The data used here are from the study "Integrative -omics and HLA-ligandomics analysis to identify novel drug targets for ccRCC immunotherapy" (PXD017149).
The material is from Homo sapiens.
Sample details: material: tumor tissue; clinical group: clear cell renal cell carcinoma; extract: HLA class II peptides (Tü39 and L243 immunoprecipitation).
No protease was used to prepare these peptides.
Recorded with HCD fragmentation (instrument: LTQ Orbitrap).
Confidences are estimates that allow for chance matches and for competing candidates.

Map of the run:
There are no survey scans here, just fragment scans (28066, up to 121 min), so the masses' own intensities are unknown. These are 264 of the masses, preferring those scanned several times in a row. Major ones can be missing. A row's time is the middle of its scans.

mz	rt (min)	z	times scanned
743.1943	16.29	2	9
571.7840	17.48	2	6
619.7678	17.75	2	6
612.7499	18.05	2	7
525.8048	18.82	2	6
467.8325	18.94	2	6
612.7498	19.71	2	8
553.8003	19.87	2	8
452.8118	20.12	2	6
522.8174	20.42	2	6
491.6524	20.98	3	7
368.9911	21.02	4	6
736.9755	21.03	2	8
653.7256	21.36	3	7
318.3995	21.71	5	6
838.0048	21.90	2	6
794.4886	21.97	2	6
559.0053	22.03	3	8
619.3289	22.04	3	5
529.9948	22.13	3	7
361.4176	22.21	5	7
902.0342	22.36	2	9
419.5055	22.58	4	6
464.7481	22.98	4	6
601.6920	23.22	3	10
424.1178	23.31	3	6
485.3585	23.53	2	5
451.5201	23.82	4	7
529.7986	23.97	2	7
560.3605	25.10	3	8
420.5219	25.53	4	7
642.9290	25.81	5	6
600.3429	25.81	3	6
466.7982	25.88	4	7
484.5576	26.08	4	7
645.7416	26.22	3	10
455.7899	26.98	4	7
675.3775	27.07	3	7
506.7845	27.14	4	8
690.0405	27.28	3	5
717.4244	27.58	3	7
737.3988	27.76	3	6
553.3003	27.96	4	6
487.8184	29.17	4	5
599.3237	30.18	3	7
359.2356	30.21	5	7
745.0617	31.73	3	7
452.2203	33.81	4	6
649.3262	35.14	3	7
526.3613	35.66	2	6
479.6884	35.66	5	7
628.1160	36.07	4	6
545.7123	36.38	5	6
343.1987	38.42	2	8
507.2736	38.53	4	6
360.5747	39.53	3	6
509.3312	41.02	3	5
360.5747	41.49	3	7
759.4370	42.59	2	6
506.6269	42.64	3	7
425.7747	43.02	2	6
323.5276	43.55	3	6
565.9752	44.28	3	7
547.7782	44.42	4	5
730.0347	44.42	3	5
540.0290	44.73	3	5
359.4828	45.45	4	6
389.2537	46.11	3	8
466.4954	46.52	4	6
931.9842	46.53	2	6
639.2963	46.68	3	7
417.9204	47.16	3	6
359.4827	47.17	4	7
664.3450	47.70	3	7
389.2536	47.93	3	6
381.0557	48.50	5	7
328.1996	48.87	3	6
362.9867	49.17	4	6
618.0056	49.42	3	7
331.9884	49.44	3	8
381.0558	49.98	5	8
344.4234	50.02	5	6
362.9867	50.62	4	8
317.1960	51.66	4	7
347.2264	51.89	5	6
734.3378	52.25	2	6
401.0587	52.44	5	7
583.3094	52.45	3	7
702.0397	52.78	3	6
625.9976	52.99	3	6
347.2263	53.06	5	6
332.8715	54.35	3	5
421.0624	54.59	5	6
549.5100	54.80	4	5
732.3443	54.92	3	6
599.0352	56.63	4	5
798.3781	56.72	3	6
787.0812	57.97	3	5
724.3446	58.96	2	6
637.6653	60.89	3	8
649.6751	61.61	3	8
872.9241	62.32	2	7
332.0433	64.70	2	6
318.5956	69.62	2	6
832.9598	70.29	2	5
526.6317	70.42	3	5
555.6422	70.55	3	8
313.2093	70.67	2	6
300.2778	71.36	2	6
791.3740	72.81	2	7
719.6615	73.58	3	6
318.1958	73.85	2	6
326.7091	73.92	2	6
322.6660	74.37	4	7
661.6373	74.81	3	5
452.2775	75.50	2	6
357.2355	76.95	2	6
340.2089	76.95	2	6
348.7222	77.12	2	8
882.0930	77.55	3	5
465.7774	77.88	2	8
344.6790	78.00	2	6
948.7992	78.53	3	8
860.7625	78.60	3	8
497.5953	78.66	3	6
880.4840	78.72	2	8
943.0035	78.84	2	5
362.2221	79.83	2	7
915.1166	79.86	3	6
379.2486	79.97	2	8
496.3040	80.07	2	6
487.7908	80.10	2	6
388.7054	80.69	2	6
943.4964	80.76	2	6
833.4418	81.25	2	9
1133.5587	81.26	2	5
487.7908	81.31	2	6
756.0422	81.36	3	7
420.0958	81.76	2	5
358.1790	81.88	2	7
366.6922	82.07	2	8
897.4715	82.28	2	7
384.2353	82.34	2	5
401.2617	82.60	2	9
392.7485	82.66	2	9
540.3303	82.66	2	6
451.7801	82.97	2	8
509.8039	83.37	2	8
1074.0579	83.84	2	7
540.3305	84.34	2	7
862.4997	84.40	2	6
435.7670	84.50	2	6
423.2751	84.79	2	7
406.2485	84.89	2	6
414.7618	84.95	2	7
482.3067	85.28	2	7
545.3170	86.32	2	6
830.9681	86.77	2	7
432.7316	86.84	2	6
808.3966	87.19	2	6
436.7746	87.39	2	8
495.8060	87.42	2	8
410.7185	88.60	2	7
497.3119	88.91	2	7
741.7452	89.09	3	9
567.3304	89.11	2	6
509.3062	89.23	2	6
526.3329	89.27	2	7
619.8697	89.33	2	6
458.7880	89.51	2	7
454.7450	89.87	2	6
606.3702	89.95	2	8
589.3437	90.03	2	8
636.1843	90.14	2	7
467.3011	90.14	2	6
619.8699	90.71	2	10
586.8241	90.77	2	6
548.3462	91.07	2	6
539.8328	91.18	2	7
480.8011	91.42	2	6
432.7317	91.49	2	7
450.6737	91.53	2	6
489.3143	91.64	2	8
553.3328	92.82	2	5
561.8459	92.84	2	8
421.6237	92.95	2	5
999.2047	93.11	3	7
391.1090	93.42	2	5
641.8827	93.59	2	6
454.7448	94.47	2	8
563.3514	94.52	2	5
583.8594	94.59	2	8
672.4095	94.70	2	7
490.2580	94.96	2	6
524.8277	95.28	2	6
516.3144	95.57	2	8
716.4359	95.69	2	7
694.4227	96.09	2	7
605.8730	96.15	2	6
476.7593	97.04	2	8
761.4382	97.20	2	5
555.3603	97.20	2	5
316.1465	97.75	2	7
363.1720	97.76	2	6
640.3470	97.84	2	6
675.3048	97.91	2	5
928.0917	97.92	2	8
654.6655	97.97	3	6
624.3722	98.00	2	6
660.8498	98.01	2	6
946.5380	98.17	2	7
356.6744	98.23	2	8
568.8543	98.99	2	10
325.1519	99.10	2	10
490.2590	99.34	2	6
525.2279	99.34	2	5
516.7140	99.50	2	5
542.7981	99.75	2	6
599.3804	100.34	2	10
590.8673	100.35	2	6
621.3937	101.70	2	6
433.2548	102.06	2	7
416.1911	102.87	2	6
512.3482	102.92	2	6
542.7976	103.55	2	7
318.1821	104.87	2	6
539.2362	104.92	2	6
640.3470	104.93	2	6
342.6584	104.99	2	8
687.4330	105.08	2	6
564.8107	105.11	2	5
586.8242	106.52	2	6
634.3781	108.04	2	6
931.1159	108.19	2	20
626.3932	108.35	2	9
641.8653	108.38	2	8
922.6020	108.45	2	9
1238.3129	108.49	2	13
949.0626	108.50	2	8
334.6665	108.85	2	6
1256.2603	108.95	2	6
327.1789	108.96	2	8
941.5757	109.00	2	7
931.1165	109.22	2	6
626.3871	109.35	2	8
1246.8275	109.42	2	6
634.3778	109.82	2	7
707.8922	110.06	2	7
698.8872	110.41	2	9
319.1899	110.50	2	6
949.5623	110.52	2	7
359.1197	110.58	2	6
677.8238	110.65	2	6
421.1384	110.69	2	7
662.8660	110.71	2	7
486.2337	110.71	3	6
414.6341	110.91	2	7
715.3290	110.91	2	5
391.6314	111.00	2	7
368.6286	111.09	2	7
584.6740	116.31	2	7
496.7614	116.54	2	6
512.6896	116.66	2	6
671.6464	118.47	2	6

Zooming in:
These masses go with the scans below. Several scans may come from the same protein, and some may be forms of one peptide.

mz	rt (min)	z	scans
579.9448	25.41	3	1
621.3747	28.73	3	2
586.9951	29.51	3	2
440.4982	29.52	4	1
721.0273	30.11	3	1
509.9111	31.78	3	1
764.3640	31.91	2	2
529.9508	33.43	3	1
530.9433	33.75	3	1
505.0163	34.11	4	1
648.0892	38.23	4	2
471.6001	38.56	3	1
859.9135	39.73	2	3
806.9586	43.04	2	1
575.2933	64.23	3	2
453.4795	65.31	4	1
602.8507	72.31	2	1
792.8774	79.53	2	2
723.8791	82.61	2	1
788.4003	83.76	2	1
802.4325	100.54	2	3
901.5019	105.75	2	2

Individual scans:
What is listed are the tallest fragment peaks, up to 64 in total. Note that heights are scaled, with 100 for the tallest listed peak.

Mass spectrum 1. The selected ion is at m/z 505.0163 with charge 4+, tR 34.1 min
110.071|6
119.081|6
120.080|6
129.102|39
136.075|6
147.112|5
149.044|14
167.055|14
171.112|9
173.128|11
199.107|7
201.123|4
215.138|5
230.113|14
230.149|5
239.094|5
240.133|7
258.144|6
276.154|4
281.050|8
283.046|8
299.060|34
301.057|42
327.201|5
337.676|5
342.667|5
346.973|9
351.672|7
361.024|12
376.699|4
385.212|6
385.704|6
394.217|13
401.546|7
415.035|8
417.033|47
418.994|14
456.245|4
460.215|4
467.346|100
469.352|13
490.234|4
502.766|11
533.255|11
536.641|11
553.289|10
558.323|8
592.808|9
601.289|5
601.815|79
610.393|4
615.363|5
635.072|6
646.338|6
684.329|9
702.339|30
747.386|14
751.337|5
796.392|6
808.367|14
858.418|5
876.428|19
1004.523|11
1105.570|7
Peaks accounted for:
147.112: y1
276.154: y2
533.255: y4
646.338: y5
747.386: y6
876.428: y7
1004.523: y8
502.766: y8^2
1105.570: y9
553.289: y9^2
601.815: y10^2
401.546: y10^3
230.113: b2
601.289: b5
702.339: b6
351.672: b6^2
129.102: y1-H2O
258.144: y2-H2O
858.418: y7-H2O
592.808: y10-H2O^2
684.329: b6-H2O
342.667: b6-H2O^2
327.201: PTK internal
456.245: PTKE internal
Match: TQEKNTLPTKETIEQEK (0.99)
From: Thymosin beta-10 (TMSB10, P63313)

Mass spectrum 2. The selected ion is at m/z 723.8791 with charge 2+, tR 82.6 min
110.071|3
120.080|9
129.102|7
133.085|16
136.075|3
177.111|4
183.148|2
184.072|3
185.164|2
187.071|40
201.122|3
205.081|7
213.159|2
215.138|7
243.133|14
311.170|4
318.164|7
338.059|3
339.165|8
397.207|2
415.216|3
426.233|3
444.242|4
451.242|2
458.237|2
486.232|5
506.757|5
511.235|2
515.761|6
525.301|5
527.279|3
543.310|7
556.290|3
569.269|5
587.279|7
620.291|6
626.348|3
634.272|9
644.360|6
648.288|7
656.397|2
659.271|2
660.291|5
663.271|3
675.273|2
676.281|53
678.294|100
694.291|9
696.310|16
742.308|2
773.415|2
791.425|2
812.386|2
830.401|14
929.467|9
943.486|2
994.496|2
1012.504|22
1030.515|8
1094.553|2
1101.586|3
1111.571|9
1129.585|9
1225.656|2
Peaks accounted for:
205.081: y2
318.164: y3
339.165: b3
486.232: b4
587.279: b5
830.401: b7
929.467: b8
1030.515: b9
515.761: b9^2
1129.585: b10
187.071: y2-H2O
569.269: b5-H2O
812.386: b7-H2O
1012.504: b9-H2O
506.757: b9-H2O^2
1111.571: b10-H2O
556.290: b10-H2O^2
311.170: a3
458.237: a4
1101.586: a10
415.216: DVTV internal
444.242: TKDV internal
120.080: imm F
Match: (pyro)-QNLFTKDVTVIEG (0.99)
From: Cell adhesion molecule 1 (CADM1, Q9BY67)

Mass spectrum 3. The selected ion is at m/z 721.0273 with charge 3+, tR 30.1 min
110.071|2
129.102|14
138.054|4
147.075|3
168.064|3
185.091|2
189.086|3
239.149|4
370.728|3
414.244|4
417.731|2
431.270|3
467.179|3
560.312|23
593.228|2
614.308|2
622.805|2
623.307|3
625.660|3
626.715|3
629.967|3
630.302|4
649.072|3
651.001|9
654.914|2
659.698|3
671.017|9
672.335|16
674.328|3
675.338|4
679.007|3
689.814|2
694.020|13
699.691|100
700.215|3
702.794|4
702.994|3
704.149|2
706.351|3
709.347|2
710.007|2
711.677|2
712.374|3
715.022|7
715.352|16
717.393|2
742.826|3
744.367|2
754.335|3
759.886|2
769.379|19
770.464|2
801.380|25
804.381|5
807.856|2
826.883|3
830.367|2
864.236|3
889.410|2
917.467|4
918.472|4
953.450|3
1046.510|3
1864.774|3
Peaks accounted for:
147.075: y1
431.270: y3
560.312: y4
675.338: y5
804.381: y6
917.467: y7
1046.510: y8
889.410: y14^2
953.450: y15^2
622.805: b10^2
801.380: b13^2
414.244: y3-NH3
239.149: b2-NH3
699.691: precursor-CH4SO^3
715.022: precursor-H2O^3
715.352: precursor-NH3^3
623.307: b10^2 iso1
918.472: y7 iso1
Match: VRQVREM(ox)EAELEDERKQ (0.99)
From: Myosin-9 (MYH9, P35579)

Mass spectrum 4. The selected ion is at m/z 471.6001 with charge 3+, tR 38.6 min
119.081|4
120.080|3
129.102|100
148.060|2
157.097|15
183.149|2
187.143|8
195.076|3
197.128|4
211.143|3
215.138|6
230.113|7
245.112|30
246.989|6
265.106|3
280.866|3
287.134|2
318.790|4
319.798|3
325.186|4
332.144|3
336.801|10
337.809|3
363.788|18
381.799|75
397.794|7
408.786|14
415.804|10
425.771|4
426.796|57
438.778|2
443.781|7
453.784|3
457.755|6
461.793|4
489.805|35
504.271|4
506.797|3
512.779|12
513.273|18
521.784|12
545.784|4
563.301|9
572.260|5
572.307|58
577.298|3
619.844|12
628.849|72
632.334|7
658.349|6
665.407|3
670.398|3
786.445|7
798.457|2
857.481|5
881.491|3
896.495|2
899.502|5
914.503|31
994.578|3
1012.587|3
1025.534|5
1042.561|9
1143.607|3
Peaks accounted for:
148.060: y1
245.112: y2
332.144: y3
658.349: y6
786.445: y7
857.481: y8
914.503: y9
457.755: y9^2
1042.561: y10
521.784: y10^2
1143.607: y11
572.307: y11^2
628.849: y12^2
157.097: b2
896.495: y9-H2O
1025.534: y10-NH3
512.779: y10-H2O^2
513.273: y10-NH3^2
563.301: y11-H2O^2
619.844: y12-H2O^2
129.102: a2
187.143: IT-CO internal
197.128: IT-H2O internal
215.138: IT internal
230.113: TQ internal
287.134: TQG internal
Match: GVITQGAKRIGSPE (0.99)
From: EGF-like repeat and discoidin I-like domain-containing protein 3 (EDIL3, O43854)

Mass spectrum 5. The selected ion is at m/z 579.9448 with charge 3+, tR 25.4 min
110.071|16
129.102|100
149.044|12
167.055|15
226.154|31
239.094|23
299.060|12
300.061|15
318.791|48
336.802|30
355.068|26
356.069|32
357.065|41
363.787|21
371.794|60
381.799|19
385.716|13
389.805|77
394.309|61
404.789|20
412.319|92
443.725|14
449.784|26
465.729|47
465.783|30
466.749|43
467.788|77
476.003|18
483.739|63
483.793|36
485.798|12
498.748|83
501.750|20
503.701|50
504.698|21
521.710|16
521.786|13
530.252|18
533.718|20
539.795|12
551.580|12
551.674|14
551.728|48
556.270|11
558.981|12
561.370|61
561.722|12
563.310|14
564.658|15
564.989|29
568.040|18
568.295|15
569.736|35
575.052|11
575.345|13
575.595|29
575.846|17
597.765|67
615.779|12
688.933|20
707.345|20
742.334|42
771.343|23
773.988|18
Peaks accounted for:
771.343: y6
498.748: y8^2
530.252: b6
742.334: b8
707.345: y6-CH4SO
466.749: y8-CH4SO^2
Match: ADGGKTPDPKM(ox)NARTY (0.90)
From: Splicing factor 3B subunit 1 (SF3B1, O75533)

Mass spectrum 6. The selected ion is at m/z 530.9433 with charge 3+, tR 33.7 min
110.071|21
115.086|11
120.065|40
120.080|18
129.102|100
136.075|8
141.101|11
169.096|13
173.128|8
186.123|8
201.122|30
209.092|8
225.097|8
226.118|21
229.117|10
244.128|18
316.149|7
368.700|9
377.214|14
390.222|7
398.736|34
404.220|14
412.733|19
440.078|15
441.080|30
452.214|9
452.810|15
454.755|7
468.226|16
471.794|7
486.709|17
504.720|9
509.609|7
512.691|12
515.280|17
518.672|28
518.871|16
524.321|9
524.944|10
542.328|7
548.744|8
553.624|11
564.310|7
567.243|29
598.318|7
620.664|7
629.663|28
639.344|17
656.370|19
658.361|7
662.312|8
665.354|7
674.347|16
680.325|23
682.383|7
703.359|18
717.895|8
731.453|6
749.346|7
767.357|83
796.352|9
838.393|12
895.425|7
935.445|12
Peaks accounted for:
452.214: y4
567.243: y5
680.325: y6
767.357: y7
838.393: y8
935.445: y9
468.226: y9^2
674.347: y13^2
244.128: b2
542.328: b5
656.370: b6
377.214: b7^2
412.733: b8^2
662.312: y6-H2O
703.359: y7-CH4SO
749.346: y7-H2O
226.118: b2-H2O
524.321: b5-H2O
639.344: b6-NH3
368.700: b7-NH3^2
404.220: b8-NH3^2
509.609: precursor-CH4SO^3
316.149: SLD internal
Match: DKGKINPASLDKAM(ox)S (0.99)
From: Scavenger receptor cysteine-rich type 1 protein M130 (CD163, Q86VB7)

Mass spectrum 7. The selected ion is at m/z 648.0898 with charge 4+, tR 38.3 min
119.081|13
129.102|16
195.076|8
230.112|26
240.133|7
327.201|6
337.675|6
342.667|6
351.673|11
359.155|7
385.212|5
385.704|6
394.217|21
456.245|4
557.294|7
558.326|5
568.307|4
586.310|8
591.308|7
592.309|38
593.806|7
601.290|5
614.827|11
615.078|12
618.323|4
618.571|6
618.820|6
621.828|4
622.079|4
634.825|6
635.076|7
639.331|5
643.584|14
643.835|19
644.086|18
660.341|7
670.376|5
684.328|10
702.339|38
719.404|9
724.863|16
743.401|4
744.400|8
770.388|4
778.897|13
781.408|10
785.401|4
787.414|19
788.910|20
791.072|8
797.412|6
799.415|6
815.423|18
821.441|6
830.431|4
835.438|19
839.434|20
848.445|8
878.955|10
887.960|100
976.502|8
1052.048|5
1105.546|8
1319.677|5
Relative to scan 1, the neutral mass is about 572.29 Da heavier. The peaks in common include scan 1's b2, b5, b6 and b6^2. Shifted by that mass, divided by the ion's charge: that scan's y1 to 719.404 (y6 here), y2 to 848.445 (y7 here), y4 to 1105.546 (y9 here), y6 to 1319.677 (y11 here), y8^2 to 788.910 (y13^2 here).
Peaks accounted for:
591.308: y5
719.404: y6
848.445: y7
976.502: y8
1105.546: y9
1319.677: y11
660.341: y11^2
724.863: y12^2
788.910: y13^2
839.434: y14^2
887.960: y15^2
592.309: y15^3
1052.048: y18^2
744.400: y19^3
787.414: y20^3
230.112: b2
359.155: b3
601.290: b5
702.339: b6
351.673: b6^2
815.423: b7
791.072: b20^3
830.431: y7-H2O
878.955: y15-H2O^2
684.328: b6-H2O
342.667: b6-H2O^2
797.412: b7-H2O
643.584: precursor-H2O^4
643.835: precursor-NH3^4
327.201: PTK internal
456.245: PTKE internal
557.294: PTKET internal
670.376: PTKETI internal
644.086: precursor-NH3^4 iso1
Match: TQEKNTLPTKETIEQEKRSEIS (0.99)
From: Thymosin beta-10 (TMSB10, P63313)

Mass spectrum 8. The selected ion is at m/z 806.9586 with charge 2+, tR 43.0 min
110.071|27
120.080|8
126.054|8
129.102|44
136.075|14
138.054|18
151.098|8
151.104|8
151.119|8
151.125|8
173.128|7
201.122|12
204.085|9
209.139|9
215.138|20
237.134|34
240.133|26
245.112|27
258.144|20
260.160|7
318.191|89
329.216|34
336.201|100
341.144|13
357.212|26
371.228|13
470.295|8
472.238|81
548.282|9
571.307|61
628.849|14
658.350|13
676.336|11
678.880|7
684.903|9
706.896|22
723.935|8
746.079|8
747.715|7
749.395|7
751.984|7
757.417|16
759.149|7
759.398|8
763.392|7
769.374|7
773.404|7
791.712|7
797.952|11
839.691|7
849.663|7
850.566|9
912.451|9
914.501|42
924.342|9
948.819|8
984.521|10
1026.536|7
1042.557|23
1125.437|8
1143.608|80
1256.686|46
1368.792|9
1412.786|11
Relative to scan 4, this peptide measures about 200.12 Da heavier. Recurring here: scan 4's y2, y6, y9, y10, y11 and y12^2. Shifted by that mass: that scan's b2 to 357.212 (b4 here).
Peaks accounted for:
245.112: y2
658.350: y6
914.501: y9
1042.557: y10
1143.608: y11
1256.686: y12
628.849: y12^2
1412.786: y14
706.896: y14^2
757.417: y15^2
201.122: b2
258.144: b3
357.212: b4
470.295: b5
1368.792: b14
684.903: b14^2
240.133: b3-H2O
173.128: a2
329.216: a4
797.952: precursor-H2O^2
371.228: TGVI internal
Match: VTGVITQGAKRIGSPE (0.99)
From: EGF-like repeat and discoidin I-like domain-containing protein 3 (EDIL3, O43854)

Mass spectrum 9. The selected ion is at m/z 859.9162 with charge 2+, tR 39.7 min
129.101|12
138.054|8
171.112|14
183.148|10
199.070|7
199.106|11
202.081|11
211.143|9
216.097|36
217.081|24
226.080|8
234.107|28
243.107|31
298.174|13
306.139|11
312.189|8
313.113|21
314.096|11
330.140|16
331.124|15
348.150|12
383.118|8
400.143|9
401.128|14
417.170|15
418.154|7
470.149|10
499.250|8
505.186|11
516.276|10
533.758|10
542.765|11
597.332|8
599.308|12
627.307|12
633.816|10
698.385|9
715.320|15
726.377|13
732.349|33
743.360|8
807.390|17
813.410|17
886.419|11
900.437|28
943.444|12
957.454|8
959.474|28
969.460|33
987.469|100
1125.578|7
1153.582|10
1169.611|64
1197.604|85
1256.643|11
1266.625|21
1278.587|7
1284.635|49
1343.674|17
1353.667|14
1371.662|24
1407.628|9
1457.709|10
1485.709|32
Peaks accounted for:
234.107: y2
348.150: y3
732.349: y7
1278.587: y12
1407.628: y13
199.106: b2
312.189: b3
597.332: b5
726.377: b6
813.410: b7
900.437: b8
987.469: b9
542.765: b10^2
1197.604: b11
599.308: b11^2
1284.635: b12
1371.662: b13
1485.709: b14
743.360: b14^2
807.390: b15^2
216.097: y2-H2O
217.081: y2-NH3
330.140: y3-H2O
331.124: y3-NH3
417.170: y4-H2O
418.154: y4-NH3
505.186: y5-NH3
715.320: y7-NH3
969.460: b9-H2O
533.758: b10-H2O^2
1266.625: b12-H2O
633.816: b12-H2O^2
1353.667: b13-H2O
171.112: a2
959.474: a9
1169.611: a11
1256.643: a12
1343.674: a13
1457.709: a14
183.148: PI-CO internal
202.081: SN internal
211.143: PI internal
243.107: NQ internal
298.174: SPL internal
499.250: PLSSN internal
627.307: PLSSNQ internal
Match: TPIERESSSPLSSNQS (0.99)
From: Interferon gamma receptor 1 (IFNGR1, P15260)

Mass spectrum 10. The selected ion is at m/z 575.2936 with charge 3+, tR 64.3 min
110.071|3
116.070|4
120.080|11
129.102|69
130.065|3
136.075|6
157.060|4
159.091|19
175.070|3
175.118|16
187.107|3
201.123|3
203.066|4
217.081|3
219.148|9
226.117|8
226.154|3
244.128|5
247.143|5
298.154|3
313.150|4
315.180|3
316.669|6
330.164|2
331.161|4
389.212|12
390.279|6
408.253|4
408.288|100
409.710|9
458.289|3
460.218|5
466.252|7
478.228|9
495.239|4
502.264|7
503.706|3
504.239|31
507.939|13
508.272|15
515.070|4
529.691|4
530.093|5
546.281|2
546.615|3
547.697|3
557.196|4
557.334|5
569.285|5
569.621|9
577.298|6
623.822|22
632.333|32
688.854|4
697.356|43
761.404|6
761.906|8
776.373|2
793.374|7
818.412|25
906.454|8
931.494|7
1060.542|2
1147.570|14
Peaks accounted for:
175.118: y1
389.212: y3
504.239: y4
632.333: y5
316.669: y5^2
818.412: y6
409.710: y6^2
931.494: y7
466.252: y7^2
1060.542: y8
1147.570: y9
623.822: y10^2
697.356: y11^2
761.404: y12^2
507.939: y12^3
546.281: y13^3
203.066: b2
331.161: b3
478.228: b4
577.298: b5
793.374: b7
906.454: b8
313.150: b3-H2O
460.218: b4-H2O
175.070: a2
569.285: precursor-H2O^3
569.621: precursor-NH3^3
187.107: VS internal
217.081: SE internal
219.148: FV-CO internal
244.128: DK internal
247.143: FV internal
315.180: WK internal
330.164: SEL internal
120.080: imm F
159.091: imm W
508.272: y12^3 iso1
546.615: y13^3 iso1
761.906: y12^2 iso1
Match: SDKFVSELWKDVDR (0.99)
From: Myosin-9 (MYH9, P35579)

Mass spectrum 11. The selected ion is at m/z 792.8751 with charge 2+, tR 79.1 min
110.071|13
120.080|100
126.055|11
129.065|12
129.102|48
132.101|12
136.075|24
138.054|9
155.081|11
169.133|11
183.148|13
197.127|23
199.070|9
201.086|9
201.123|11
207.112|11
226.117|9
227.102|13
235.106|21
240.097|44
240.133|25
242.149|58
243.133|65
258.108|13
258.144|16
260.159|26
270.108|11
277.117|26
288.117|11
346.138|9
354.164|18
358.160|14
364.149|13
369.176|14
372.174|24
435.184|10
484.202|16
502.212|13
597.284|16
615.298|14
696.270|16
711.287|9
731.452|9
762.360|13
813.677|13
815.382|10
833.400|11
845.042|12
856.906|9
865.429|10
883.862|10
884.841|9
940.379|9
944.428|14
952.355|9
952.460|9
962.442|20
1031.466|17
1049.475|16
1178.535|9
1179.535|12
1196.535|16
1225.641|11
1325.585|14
Peaks accounted for:
132.101: y1
260.159: y2
258.144: b2
502.212: b4
615.298: b5
762.360: b6
833.400: b7
962.442: b8
1049.475: b9
1196.535: b10
1325.585: b11
242.149: y2-H2O
243.133: y2-NH3
372.174: y3-NH3
240.133: b2-H2O
369.176: b3-H2O
484.202: b4-H2O
597.284: b5-H2O
815.382: b7-H2O
944.428: b8-H2O
1031.466: b9-H2O
1178.535: b10-H2O
201.086: AE internal
207.112: SF-CO internal
235.106: SF internal
240.097: EQ-H2O internal
258.108: EQ internal
270.108: AES-H2O internal
277.117: FE internal
288.117: AES internal
346.138: ESF-H2O internal
358.160: EDI internal
364.149: ESF internal
435.184: FAES internal
120.080: imm F
1179.535: b10-H2O iso1
Match: EKEDIFAESFEQL (0.99)
From: Adhesion G-protein coupled receptor G6 (ADGRG6, Q86SQ4)

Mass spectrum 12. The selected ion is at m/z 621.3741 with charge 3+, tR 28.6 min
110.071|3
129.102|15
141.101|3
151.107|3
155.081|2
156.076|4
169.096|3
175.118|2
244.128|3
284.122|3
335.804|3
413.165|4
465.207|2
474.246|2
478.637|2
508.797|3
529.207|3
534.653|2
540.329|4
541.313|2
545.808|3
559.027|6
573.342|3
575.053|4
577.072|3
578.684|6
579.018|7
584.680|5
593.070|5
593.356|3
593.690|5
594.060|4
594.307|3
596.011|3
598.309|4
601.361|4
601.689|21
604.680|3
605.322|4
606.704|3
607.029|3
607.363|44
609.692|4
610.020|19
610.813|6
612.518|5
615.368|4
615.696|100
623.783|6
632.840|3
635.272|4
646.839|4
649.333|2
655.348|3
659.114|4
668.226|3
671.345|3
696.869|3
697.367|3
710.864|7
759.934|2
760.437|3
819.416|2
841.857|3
Peaks accounted for: no ion series assigned
Match: unidentified

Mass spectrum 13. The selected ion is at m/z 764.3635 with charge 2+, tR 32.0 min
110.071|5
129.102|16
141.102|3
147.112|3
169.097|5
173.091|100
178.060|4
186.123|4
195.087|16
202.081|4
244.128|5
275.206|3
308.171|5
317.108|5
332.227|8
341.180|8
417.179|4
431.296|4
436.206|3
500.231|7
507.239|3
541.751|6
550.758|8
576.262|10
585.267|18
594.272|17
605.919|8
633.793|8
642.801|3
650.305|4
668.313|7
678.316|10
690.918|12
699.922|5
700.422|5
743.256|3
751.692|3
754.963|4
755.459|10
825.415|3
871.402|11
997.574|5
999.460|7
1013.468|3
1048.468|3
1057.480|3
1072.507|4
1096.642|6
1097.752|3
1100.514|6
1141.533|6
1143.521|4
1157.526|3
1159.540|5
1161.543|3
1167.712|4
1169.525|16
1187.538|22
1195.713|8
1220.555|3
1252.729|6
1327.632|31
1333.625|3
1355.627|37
Peaks accounted for:
173.091: y2
244.128: y3
341.180: y4
1057.480: y10
1220.555: y11
1333.625: y12
195.087: b2
308.171: b3
871.402: b7
436.206: b7^2
999.460: b8
500.231: b8^2
1100.514: b9
550.758: b9^2
1187.538: b10
594.272: b10^2
642.801: b11^2
1355.627: b12
678.316: b12^2
541.751: b9-H2O^2
1169.525: b10-H2O
585.267: b10-H2O^2
633.793: b11-H2O^2
1072.507: a9
1159.540: a10
1327.632: a12
141.102: PA-CO internal
169.097: PA internal
110.071: imm H
Match: GHLYREDQTSPAPG (0.99)
From: Phosphoinositide-3-kinase-interacting protein 1 (PIK3IP1, Q96FE7)

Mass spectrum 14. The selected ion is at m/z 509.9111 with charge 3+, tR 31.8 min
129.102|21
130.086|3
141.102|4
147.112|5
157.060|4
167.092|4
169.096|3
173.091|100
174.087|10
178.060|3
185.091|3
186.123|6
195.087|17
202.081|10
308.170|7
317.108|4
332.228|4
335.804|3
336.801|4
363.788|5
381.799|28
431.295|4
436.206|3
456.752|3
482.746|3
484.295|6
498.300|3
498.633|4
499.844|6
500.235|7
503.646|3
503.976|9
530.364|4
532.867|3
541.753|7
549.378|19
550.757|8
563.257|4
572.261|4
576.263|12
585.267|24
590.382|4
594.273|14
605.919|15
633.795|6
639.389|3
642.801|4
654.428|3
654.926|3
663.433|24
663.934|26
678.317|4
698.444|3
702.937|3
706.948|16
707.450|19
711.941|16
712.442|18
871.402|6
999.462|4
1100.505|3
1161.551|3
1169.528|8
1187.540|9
The same neutral mass as scan 13, in a different charge state and at about the same time. The peaks in common include that scan's b8^2, b9, b9^2, b10, b10^2, b11^2, b12^2 and y2.
Peaks accounted for:
173.091: y2
195.087: b2
308.170: b3
871.402: b7
436.206: b7^2
999.462: b8
500.235: b8^2
1100.505: b9
550.757: b9^2
1187.540: b10
594.273: b10^2
642.801: b11^2
678.317: b12^2
541.753: b9-H2O^2
1169.528: b10-H2O
585.267: b10-H2O^2
633.795: b11-H2O^2
167.092: a2
Match: GHLYREDQTSPAPG (0.99)
From: Phosphoinositide-3-kinase-interacting protein 1 (PIK3IP1, Q96FE7)
Likely also present: NSDIVIRAKVVGKK, charge 3, m/z 509.65; its peaks: y1 147.112, b2 202.081, b3 317.108, y3 332.228, y4 431.295, y5 530.364

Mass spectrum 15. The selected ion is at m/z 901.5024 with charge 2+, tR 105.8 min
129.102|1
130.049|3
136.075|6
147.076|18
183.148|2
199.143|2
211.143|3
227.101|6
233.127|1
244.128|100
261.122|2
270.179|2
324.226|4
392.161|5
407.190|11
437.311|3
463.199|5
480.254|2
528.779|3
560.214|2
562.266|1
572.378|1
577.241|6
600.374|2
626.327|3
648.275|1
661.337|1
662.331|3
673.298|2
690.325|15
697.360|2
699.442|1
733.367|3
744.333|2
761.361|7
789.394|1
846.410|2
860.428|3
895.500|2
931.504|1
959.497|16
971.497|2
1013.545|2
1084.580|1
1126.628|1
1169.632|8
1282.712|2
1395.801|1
Peaks accounted for:
147.076: y1
244.128: y2
407.190: y3
199.143: b2
270.179: b3
661.337: b6
846.410: b8
959.497: b9
1169.632: b11
1282.712: b12
1395.801: b13
130.049: y1-NH3
227.101: y2-NH3
895.500: b9-CH4SO
931.504: a9
183.148: IP-CO internal
211.143: IP internal
233.127: YP-CO internal
261.122: YP internal
324.226: IPL internal
392.161: PFM(ox) internal
437.311: IPLL internal
463.199: APFM(ox) internal
577.241: PFM(ox)AN internal
600.374: PLLLY internal
690.325: PFM(ox)ANI internal
136.075: imm Y
Match: VVAPFM(ox)ANIPLLLYPQ (0.99)
From: Prosaposin (PSAP, P07602)

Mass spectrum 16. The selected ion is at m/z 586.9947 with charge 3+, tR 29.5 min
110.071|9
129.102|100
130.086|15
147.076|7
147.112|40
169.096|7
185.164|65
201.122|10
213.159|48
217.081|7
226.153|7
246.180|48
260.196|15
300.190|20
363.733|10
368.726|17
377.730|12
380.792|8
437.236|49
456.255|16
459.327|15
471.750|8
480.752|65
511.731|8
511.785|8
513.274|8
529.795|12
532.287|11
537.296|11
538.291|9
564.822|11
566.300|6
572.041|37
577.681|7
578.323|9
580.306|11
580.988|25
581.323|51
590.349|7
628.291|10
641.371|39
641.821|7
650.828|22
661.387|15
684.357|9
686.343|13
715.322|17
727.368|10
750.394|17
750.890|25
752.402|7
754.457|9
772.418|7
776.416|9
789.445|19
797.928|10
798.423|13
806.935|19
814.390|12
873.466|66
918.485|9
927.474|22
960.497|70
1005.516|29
Peaks accounted for:
147.112: y1
260.196: y2
459.327: y4
661.387: y6
789.445: y7
918.485: y8
1005.516: y9
456.255: b4
513.274: b5
641.371: b6
754.457: b7
377.730: b7^2
650.828: b12^2
686.343: b13^2
750.394: b14^2
806.935: b15^2
129.102: y1-H2O
130.086: y1-NH3
772.418: y7-NH3
368.726: b7-H2O^2
641.821: b12-H2O^2
797.928: b15-H2O^2
798.423: b15-NH3^2
580.988: precursor-H2O^3
581.323: precursor-NH3^3
750.890: b14^2 iso1
Match: IRADGKISEQSDAKLK (0.99)
From: ATP synthase F(1) complex subunit alpha, mitochondrial (ATP5F1A, P25705)

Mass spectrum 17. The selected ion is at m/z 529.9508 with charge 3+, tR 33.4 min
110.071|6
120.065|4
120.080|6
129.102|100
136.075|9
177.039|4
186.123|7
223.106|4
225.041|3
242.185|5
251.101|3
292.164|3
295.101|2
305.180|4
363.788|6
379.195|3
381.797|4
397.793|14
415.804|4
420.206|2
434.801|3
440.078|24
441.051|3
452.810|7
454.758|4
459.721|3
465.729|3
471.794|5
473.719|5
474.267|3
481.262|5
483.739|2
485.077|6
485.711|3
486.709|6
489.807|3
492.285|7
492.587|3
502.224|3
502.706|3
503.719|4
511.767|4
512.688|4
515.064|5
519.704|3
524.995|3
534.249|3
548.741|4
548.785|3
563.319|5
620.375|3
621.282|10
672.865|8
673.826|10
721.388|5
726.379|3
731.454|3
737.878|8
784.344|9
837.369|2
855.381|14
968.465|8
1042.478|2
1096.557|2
Peaks accounted for:
120.065: y1
305.180: y3
420.206: y4
534.249: y5
621.282: y6
784.344: y7
855.381: y8
968.465: y9
1096.557: y10
548.785: y10^2
673.826: y12^2
737.878: y13^2
242.185: b2
492.285: b4
620.375: b5
837.369: y8-H2O
474.267: b4-H2O
726.379: b13-NH3^2
379.195: KSY internal
136.075: imm Y
Match: IKSYKIAYSNDGKT (0.99)
From: EGF-like repeat and discoidin I-like domain-containing protein 3 (EDIL3, O43854)

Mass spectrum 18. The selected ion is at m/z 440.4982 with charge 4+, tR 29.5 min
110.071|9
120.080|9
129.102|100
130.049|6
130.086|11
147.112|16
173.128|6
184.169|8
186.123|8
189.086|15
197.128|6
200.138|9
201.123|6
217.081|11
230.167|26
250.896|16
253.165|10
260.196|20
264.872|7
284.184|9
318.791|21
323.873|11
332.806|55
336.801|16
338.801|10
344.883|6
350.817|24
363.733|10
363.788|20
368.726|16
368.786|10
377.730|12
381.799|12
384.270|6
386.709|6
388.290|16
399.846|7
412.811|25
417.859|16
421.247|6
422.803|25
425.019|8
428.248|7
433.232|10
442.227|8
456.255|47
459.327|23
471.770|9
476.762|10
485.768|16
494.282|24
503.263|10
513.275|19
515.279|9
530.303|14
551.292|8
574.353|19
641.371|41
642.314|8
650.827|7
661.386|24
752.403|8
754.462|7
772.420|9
Same neutral mass as scan 16, at another charge and at about the same time. The peaks in common include scan 16's b5, b6, b7^2, b12^2, y1, y2, y4 and y6.
Peaks accounted for:
147.112: y1
260.196: y2
388.290: y3
459.327: y4
230.167: y4^2
574.353: y5
661.386: y6
503.263: y9^2
456.255: b4
513.275: b5
641.371: b6
377.730: b7^2
421.247: b8^2
485.768: b9^2
650.827: b12^2
129.102: y1-H2O
130.086: y1-NH3
772.420: y7-NH3
386.709: y7-NH3^2
551.292: y10-NH3^2
253.165: b2-NH3
368.726: b7-H2O^2
476.762: b9-H2O^2
642.314: b12-NH3^2
428.248: DAKL internal
Match: IRADGKISEQSDAKLK (0.99)
From: ATP synthase F(1) complex subunit alpha, mitochondrial (ATP5F1A, P25705)

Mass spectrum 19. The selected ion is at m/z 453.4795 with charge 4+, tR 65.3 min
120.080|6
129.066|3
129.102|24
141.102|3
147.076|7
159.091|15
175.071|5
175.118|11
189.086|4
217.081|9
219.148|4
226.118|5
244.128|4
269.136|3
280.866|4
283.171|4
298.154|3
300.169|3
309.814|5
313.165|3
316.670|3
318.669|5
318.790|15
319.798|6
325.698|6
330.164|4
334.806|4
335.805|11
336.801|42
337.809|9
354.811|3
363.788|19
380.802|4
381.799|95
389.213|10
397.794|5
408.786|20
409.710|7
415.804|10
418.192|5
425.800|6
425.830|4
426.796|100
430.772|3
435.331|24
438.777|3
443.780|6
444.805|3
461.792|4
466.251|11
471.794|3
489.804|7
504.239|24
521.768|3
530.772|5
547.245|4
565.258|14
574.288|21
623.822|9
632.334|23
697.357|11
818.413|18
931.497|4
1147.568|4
Relative to scan 10, the neutral mass is about 87.03 Da heavier. The peaks in common include that scan's y5^2, y6, y6^2, y7, y7^2, y9, y10^2 and y11^2. Shifted by that mass: that scan's b3 to 418.192 (b4 here), b4 to 565.258 (b5 here).
Peaks accounted for:
175.118: y1
389.213: y3
504.239: y4
632.334: y5
316.670: y5^2
818.413: y6
409.710: y6^2
931.497: y7
466.251: y7^2
530.772: y8^2
1147.568: y9
574.288: y9^2
623.822: y10^2
697.357: y11^2
175.071: b2
418.192: b4
565.258: b5
521.768: y8-H2O^2
547.245: b5-H2O
147.076: a2
330.164: SEL internal
120.080: imm F
159.091: imm W
Match: SSDKFVSELWKDVDR (0.99)
From: Myosin-9 (MYH9, P35579)

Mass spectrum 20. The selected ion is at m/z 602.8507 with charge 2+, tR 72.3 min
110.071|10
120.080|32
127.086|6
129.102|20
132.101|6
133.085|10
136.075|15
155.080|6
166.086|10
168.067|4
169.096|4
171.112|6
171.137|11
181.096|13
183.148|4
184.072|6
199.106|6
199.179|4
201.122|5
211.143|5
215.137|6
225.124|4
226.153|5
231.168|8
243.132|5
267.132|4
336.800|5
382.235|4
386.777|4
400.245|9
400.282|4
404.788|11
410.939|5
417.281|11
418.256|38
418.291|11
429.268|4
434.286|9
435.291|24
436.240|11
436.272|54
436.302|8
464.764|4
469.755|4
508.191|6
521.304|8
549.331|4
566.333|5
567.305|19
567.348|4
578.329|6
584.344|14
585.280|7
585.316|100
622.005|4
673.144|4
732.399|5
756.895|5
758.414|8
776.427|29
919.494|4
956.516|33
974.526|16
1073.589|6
Peaks accounted for:
132.101: y1
231.168: y2
429.268: y4
169.096: b2
521.304: b6
578.329: b7
776.427: b9
974.526: b11
1073.589: b12
758.414: b9-H2O
956.516: b11-H2O
Match: APVGPVGPTPTVL (0.99)
From: Splicing factor 3B subunit 2 (SF3B2, Q13435)

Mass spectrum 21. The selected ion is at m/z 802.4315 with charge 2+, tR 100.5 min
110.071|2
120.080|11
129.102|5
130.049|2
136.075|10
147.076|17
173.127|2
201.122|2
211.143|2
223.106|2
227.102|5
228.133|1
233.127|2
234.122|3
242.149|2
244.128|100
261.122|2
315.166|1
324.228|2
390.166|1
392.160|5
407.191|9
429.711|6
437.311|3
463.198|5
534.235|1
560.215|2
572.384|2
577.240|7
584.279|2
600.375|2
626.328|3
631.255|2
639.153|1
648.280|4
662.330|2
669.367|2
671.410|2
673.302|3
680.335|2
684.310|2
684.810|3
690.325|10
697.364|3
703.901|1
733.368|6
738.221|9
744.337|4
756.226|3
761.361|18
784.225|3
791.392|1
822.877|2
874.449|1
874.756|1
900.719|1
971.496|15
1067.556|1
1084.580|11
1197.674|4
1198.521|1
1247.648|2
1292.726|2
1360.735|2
Relative to scan 15, this peptide measures about 198.14 Da lighter. The peaks in common include scan 15's y1, y2 and y3. Shifted by that mass: scan 15's b6 to 463.198 (b4 here), b8 to 648.280 (b6 here), b9 to 761.361 (b7 here), b11 to 971.496 (b9 here), b12 to 1084.580 (b10 here).
Peaks accounted for:
147.076: y1
244.128: y2
407.191: y3
463.198: b4
534.235: b5
648.280: b6
761.361: b7
971.496: b9
1084.580: b10
1197.674: b11
1360.735: b12
130.049: y1-NH3
227.102: y2-NH3
390.166: y3-NH3
584.279: b6-CH4SO
631.255: b6-NH3
697.364: b7-CH4SO
744.337: b7-NH3
1067.556: b10-NH3
733.368: a7
211.143: IP internal
228.133: NI internal
233.127: YP-CO internal
261.122: YP internal
324.228: IPL internal
392.160: PFM(ox) internal
437.311: IPLL internal
577.240: PFM(ox)AN internal
600.375: PLLLY internal
690.325: PFM(ox)ANI internal
120.080: imm F
136.075: imm Y
Match: APFM(ox)ANIPLLLYPQ (0.99)
From: Prosaposin (PSAP, P07602)

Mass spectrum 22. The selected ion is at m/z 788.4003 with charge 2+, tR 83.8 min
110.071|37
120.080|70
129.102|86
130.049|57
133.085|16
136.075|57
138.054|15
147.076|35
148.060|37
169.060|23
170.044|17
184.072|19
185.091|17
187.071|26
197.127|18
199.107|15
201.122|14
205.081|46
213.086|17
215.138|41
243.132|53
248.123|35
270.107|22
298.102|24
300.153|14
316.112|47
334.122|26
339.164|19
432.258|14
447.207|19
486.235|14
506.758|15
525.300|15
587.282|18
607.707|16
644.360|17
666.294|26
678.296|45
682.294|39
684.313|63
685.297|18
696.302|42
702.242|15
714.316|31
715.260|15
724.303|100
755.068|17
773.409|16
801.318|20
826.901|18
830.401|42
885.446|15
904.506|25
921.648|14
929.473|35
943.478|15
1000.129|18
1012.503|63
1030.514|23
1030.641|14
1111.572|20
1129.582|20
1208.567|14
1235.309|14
Compared with scan 2, the neutral mass is about 129.04 Da heavier. Shared peaks include that scan's b3, b4, b5, b7, b8, b9 and b10. Shifted by that mass: scan 2's y2 to 334.122 (y3 here), y3 to 447.207 (y4 here).
Peaks accounted for:
148.060: y1
205.081: y2
334.122: y3
447.207: y4
339.164: b3
486.235: b4
587.282: b5
830.401: b7
929.473: b8
1030.514: b9
1129.582: b10
130.049: y1-H2O
187.071: y2-H2O
316.112: y3-H2O
1012.503: b9-H2O
506.758: b9-H2O^2
1111.572: b10-H2O
300.153: IEG internal
120.080: imm F
Match: (pyro)-QNLFTKDVTVIEGE (0.99)
From: Cell adhesion molecule 1 (CADM1, Q9BY67)

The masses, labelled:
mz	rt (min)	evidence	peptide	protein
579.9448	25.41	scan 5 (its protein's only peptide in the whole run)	ADGGKTPDPKM(ox)NARTY	SF3B1 (rests on one peptide)
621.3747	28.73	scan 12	unknown	-
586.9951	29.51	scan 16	IRADGKISEQSDAKLK	ATP5F1A
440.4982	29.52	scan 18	IRADGKISEQSDAKLK	ATP5F1A
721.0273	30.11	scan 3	VRQVREM(ox)EAELEDERKQ	MYH9
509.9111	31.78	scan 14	GHLYREDQTSPAPG	PIK3IP1
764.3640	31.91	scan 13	GHLYREDQTSPAPG	PIK3IP1
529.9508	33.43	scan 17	IKSYKIAYSNDGKT	EDIL3
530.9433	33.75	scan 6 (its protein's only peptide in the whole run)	DKGKINPASLDKAM(ox)S	CD163 (rests on one peptide)
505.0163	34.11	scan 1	TQEKNTLPTKETIEQEK	TMSB10
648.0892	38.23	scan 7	TQEKNTLPTKETIEQEKRSEIS	TMSB10
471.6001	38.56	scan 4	GVITQGAKRIGSPE	EDIL3
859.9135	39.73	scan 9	TPIERESSSPLSSNQS	IFNGR1
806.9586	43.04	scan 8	VTGVITQGAKRIGSPE	EDIL3
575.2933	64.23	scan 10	SDKFVSELWKDVDR	MYH9
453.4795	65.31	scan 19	SSDKFVSELWKDVDR	MYH9
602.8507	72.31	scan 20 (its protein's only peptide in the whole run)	APVGPVGPTPTVL	SF3B2 (rests on one peptide)
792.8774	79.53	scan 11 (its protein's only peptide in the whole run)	EKEDIFAESFEQL	ADGRG6 (rests on one peptide)
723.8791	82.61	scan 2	(pyro)-QNLFTKDVTVIEG	CADM1
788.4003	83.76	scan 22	(pyro)-QNLFTKDVTVIEGE	CADM1
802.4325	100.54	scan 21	APFM(ox)ANIPLLLYPQ	PSAP
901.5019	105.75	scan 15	VVAPFM(ox)ANIPLLLYPQ	PSAP

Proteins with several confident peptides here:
- Scans 1 and 7: 2 peptides of Thymosin beta-10 (TMSB10, P63313). These scans cover residues 23-44 of its 44 residues.
- Scans 2 and 22: 2 peptides of Cell adhesion molecule 1 (CADM1, Q9BY67). These scans cover residues 45-58 of its 442 residues.
- Scans 3, 10 and 19: 3 peptides of Myosin-9 (MYH9, P35579). These scans cover residues 603-617 and 1588-1604 of its 1960 residues.
- Scans 4, 8 and 17: 3 peptides of EGF-like repeat and discoidin I-like domain-containing protein 3 (EDIL3, O43854). These scans cover residues 226-241 and 243-256 of its 480 residues.
- Scans 15 and 21: 2 peptides of Prosaposin (PSAP, P07602). These scans cover residues 167-182 of its 524 residues.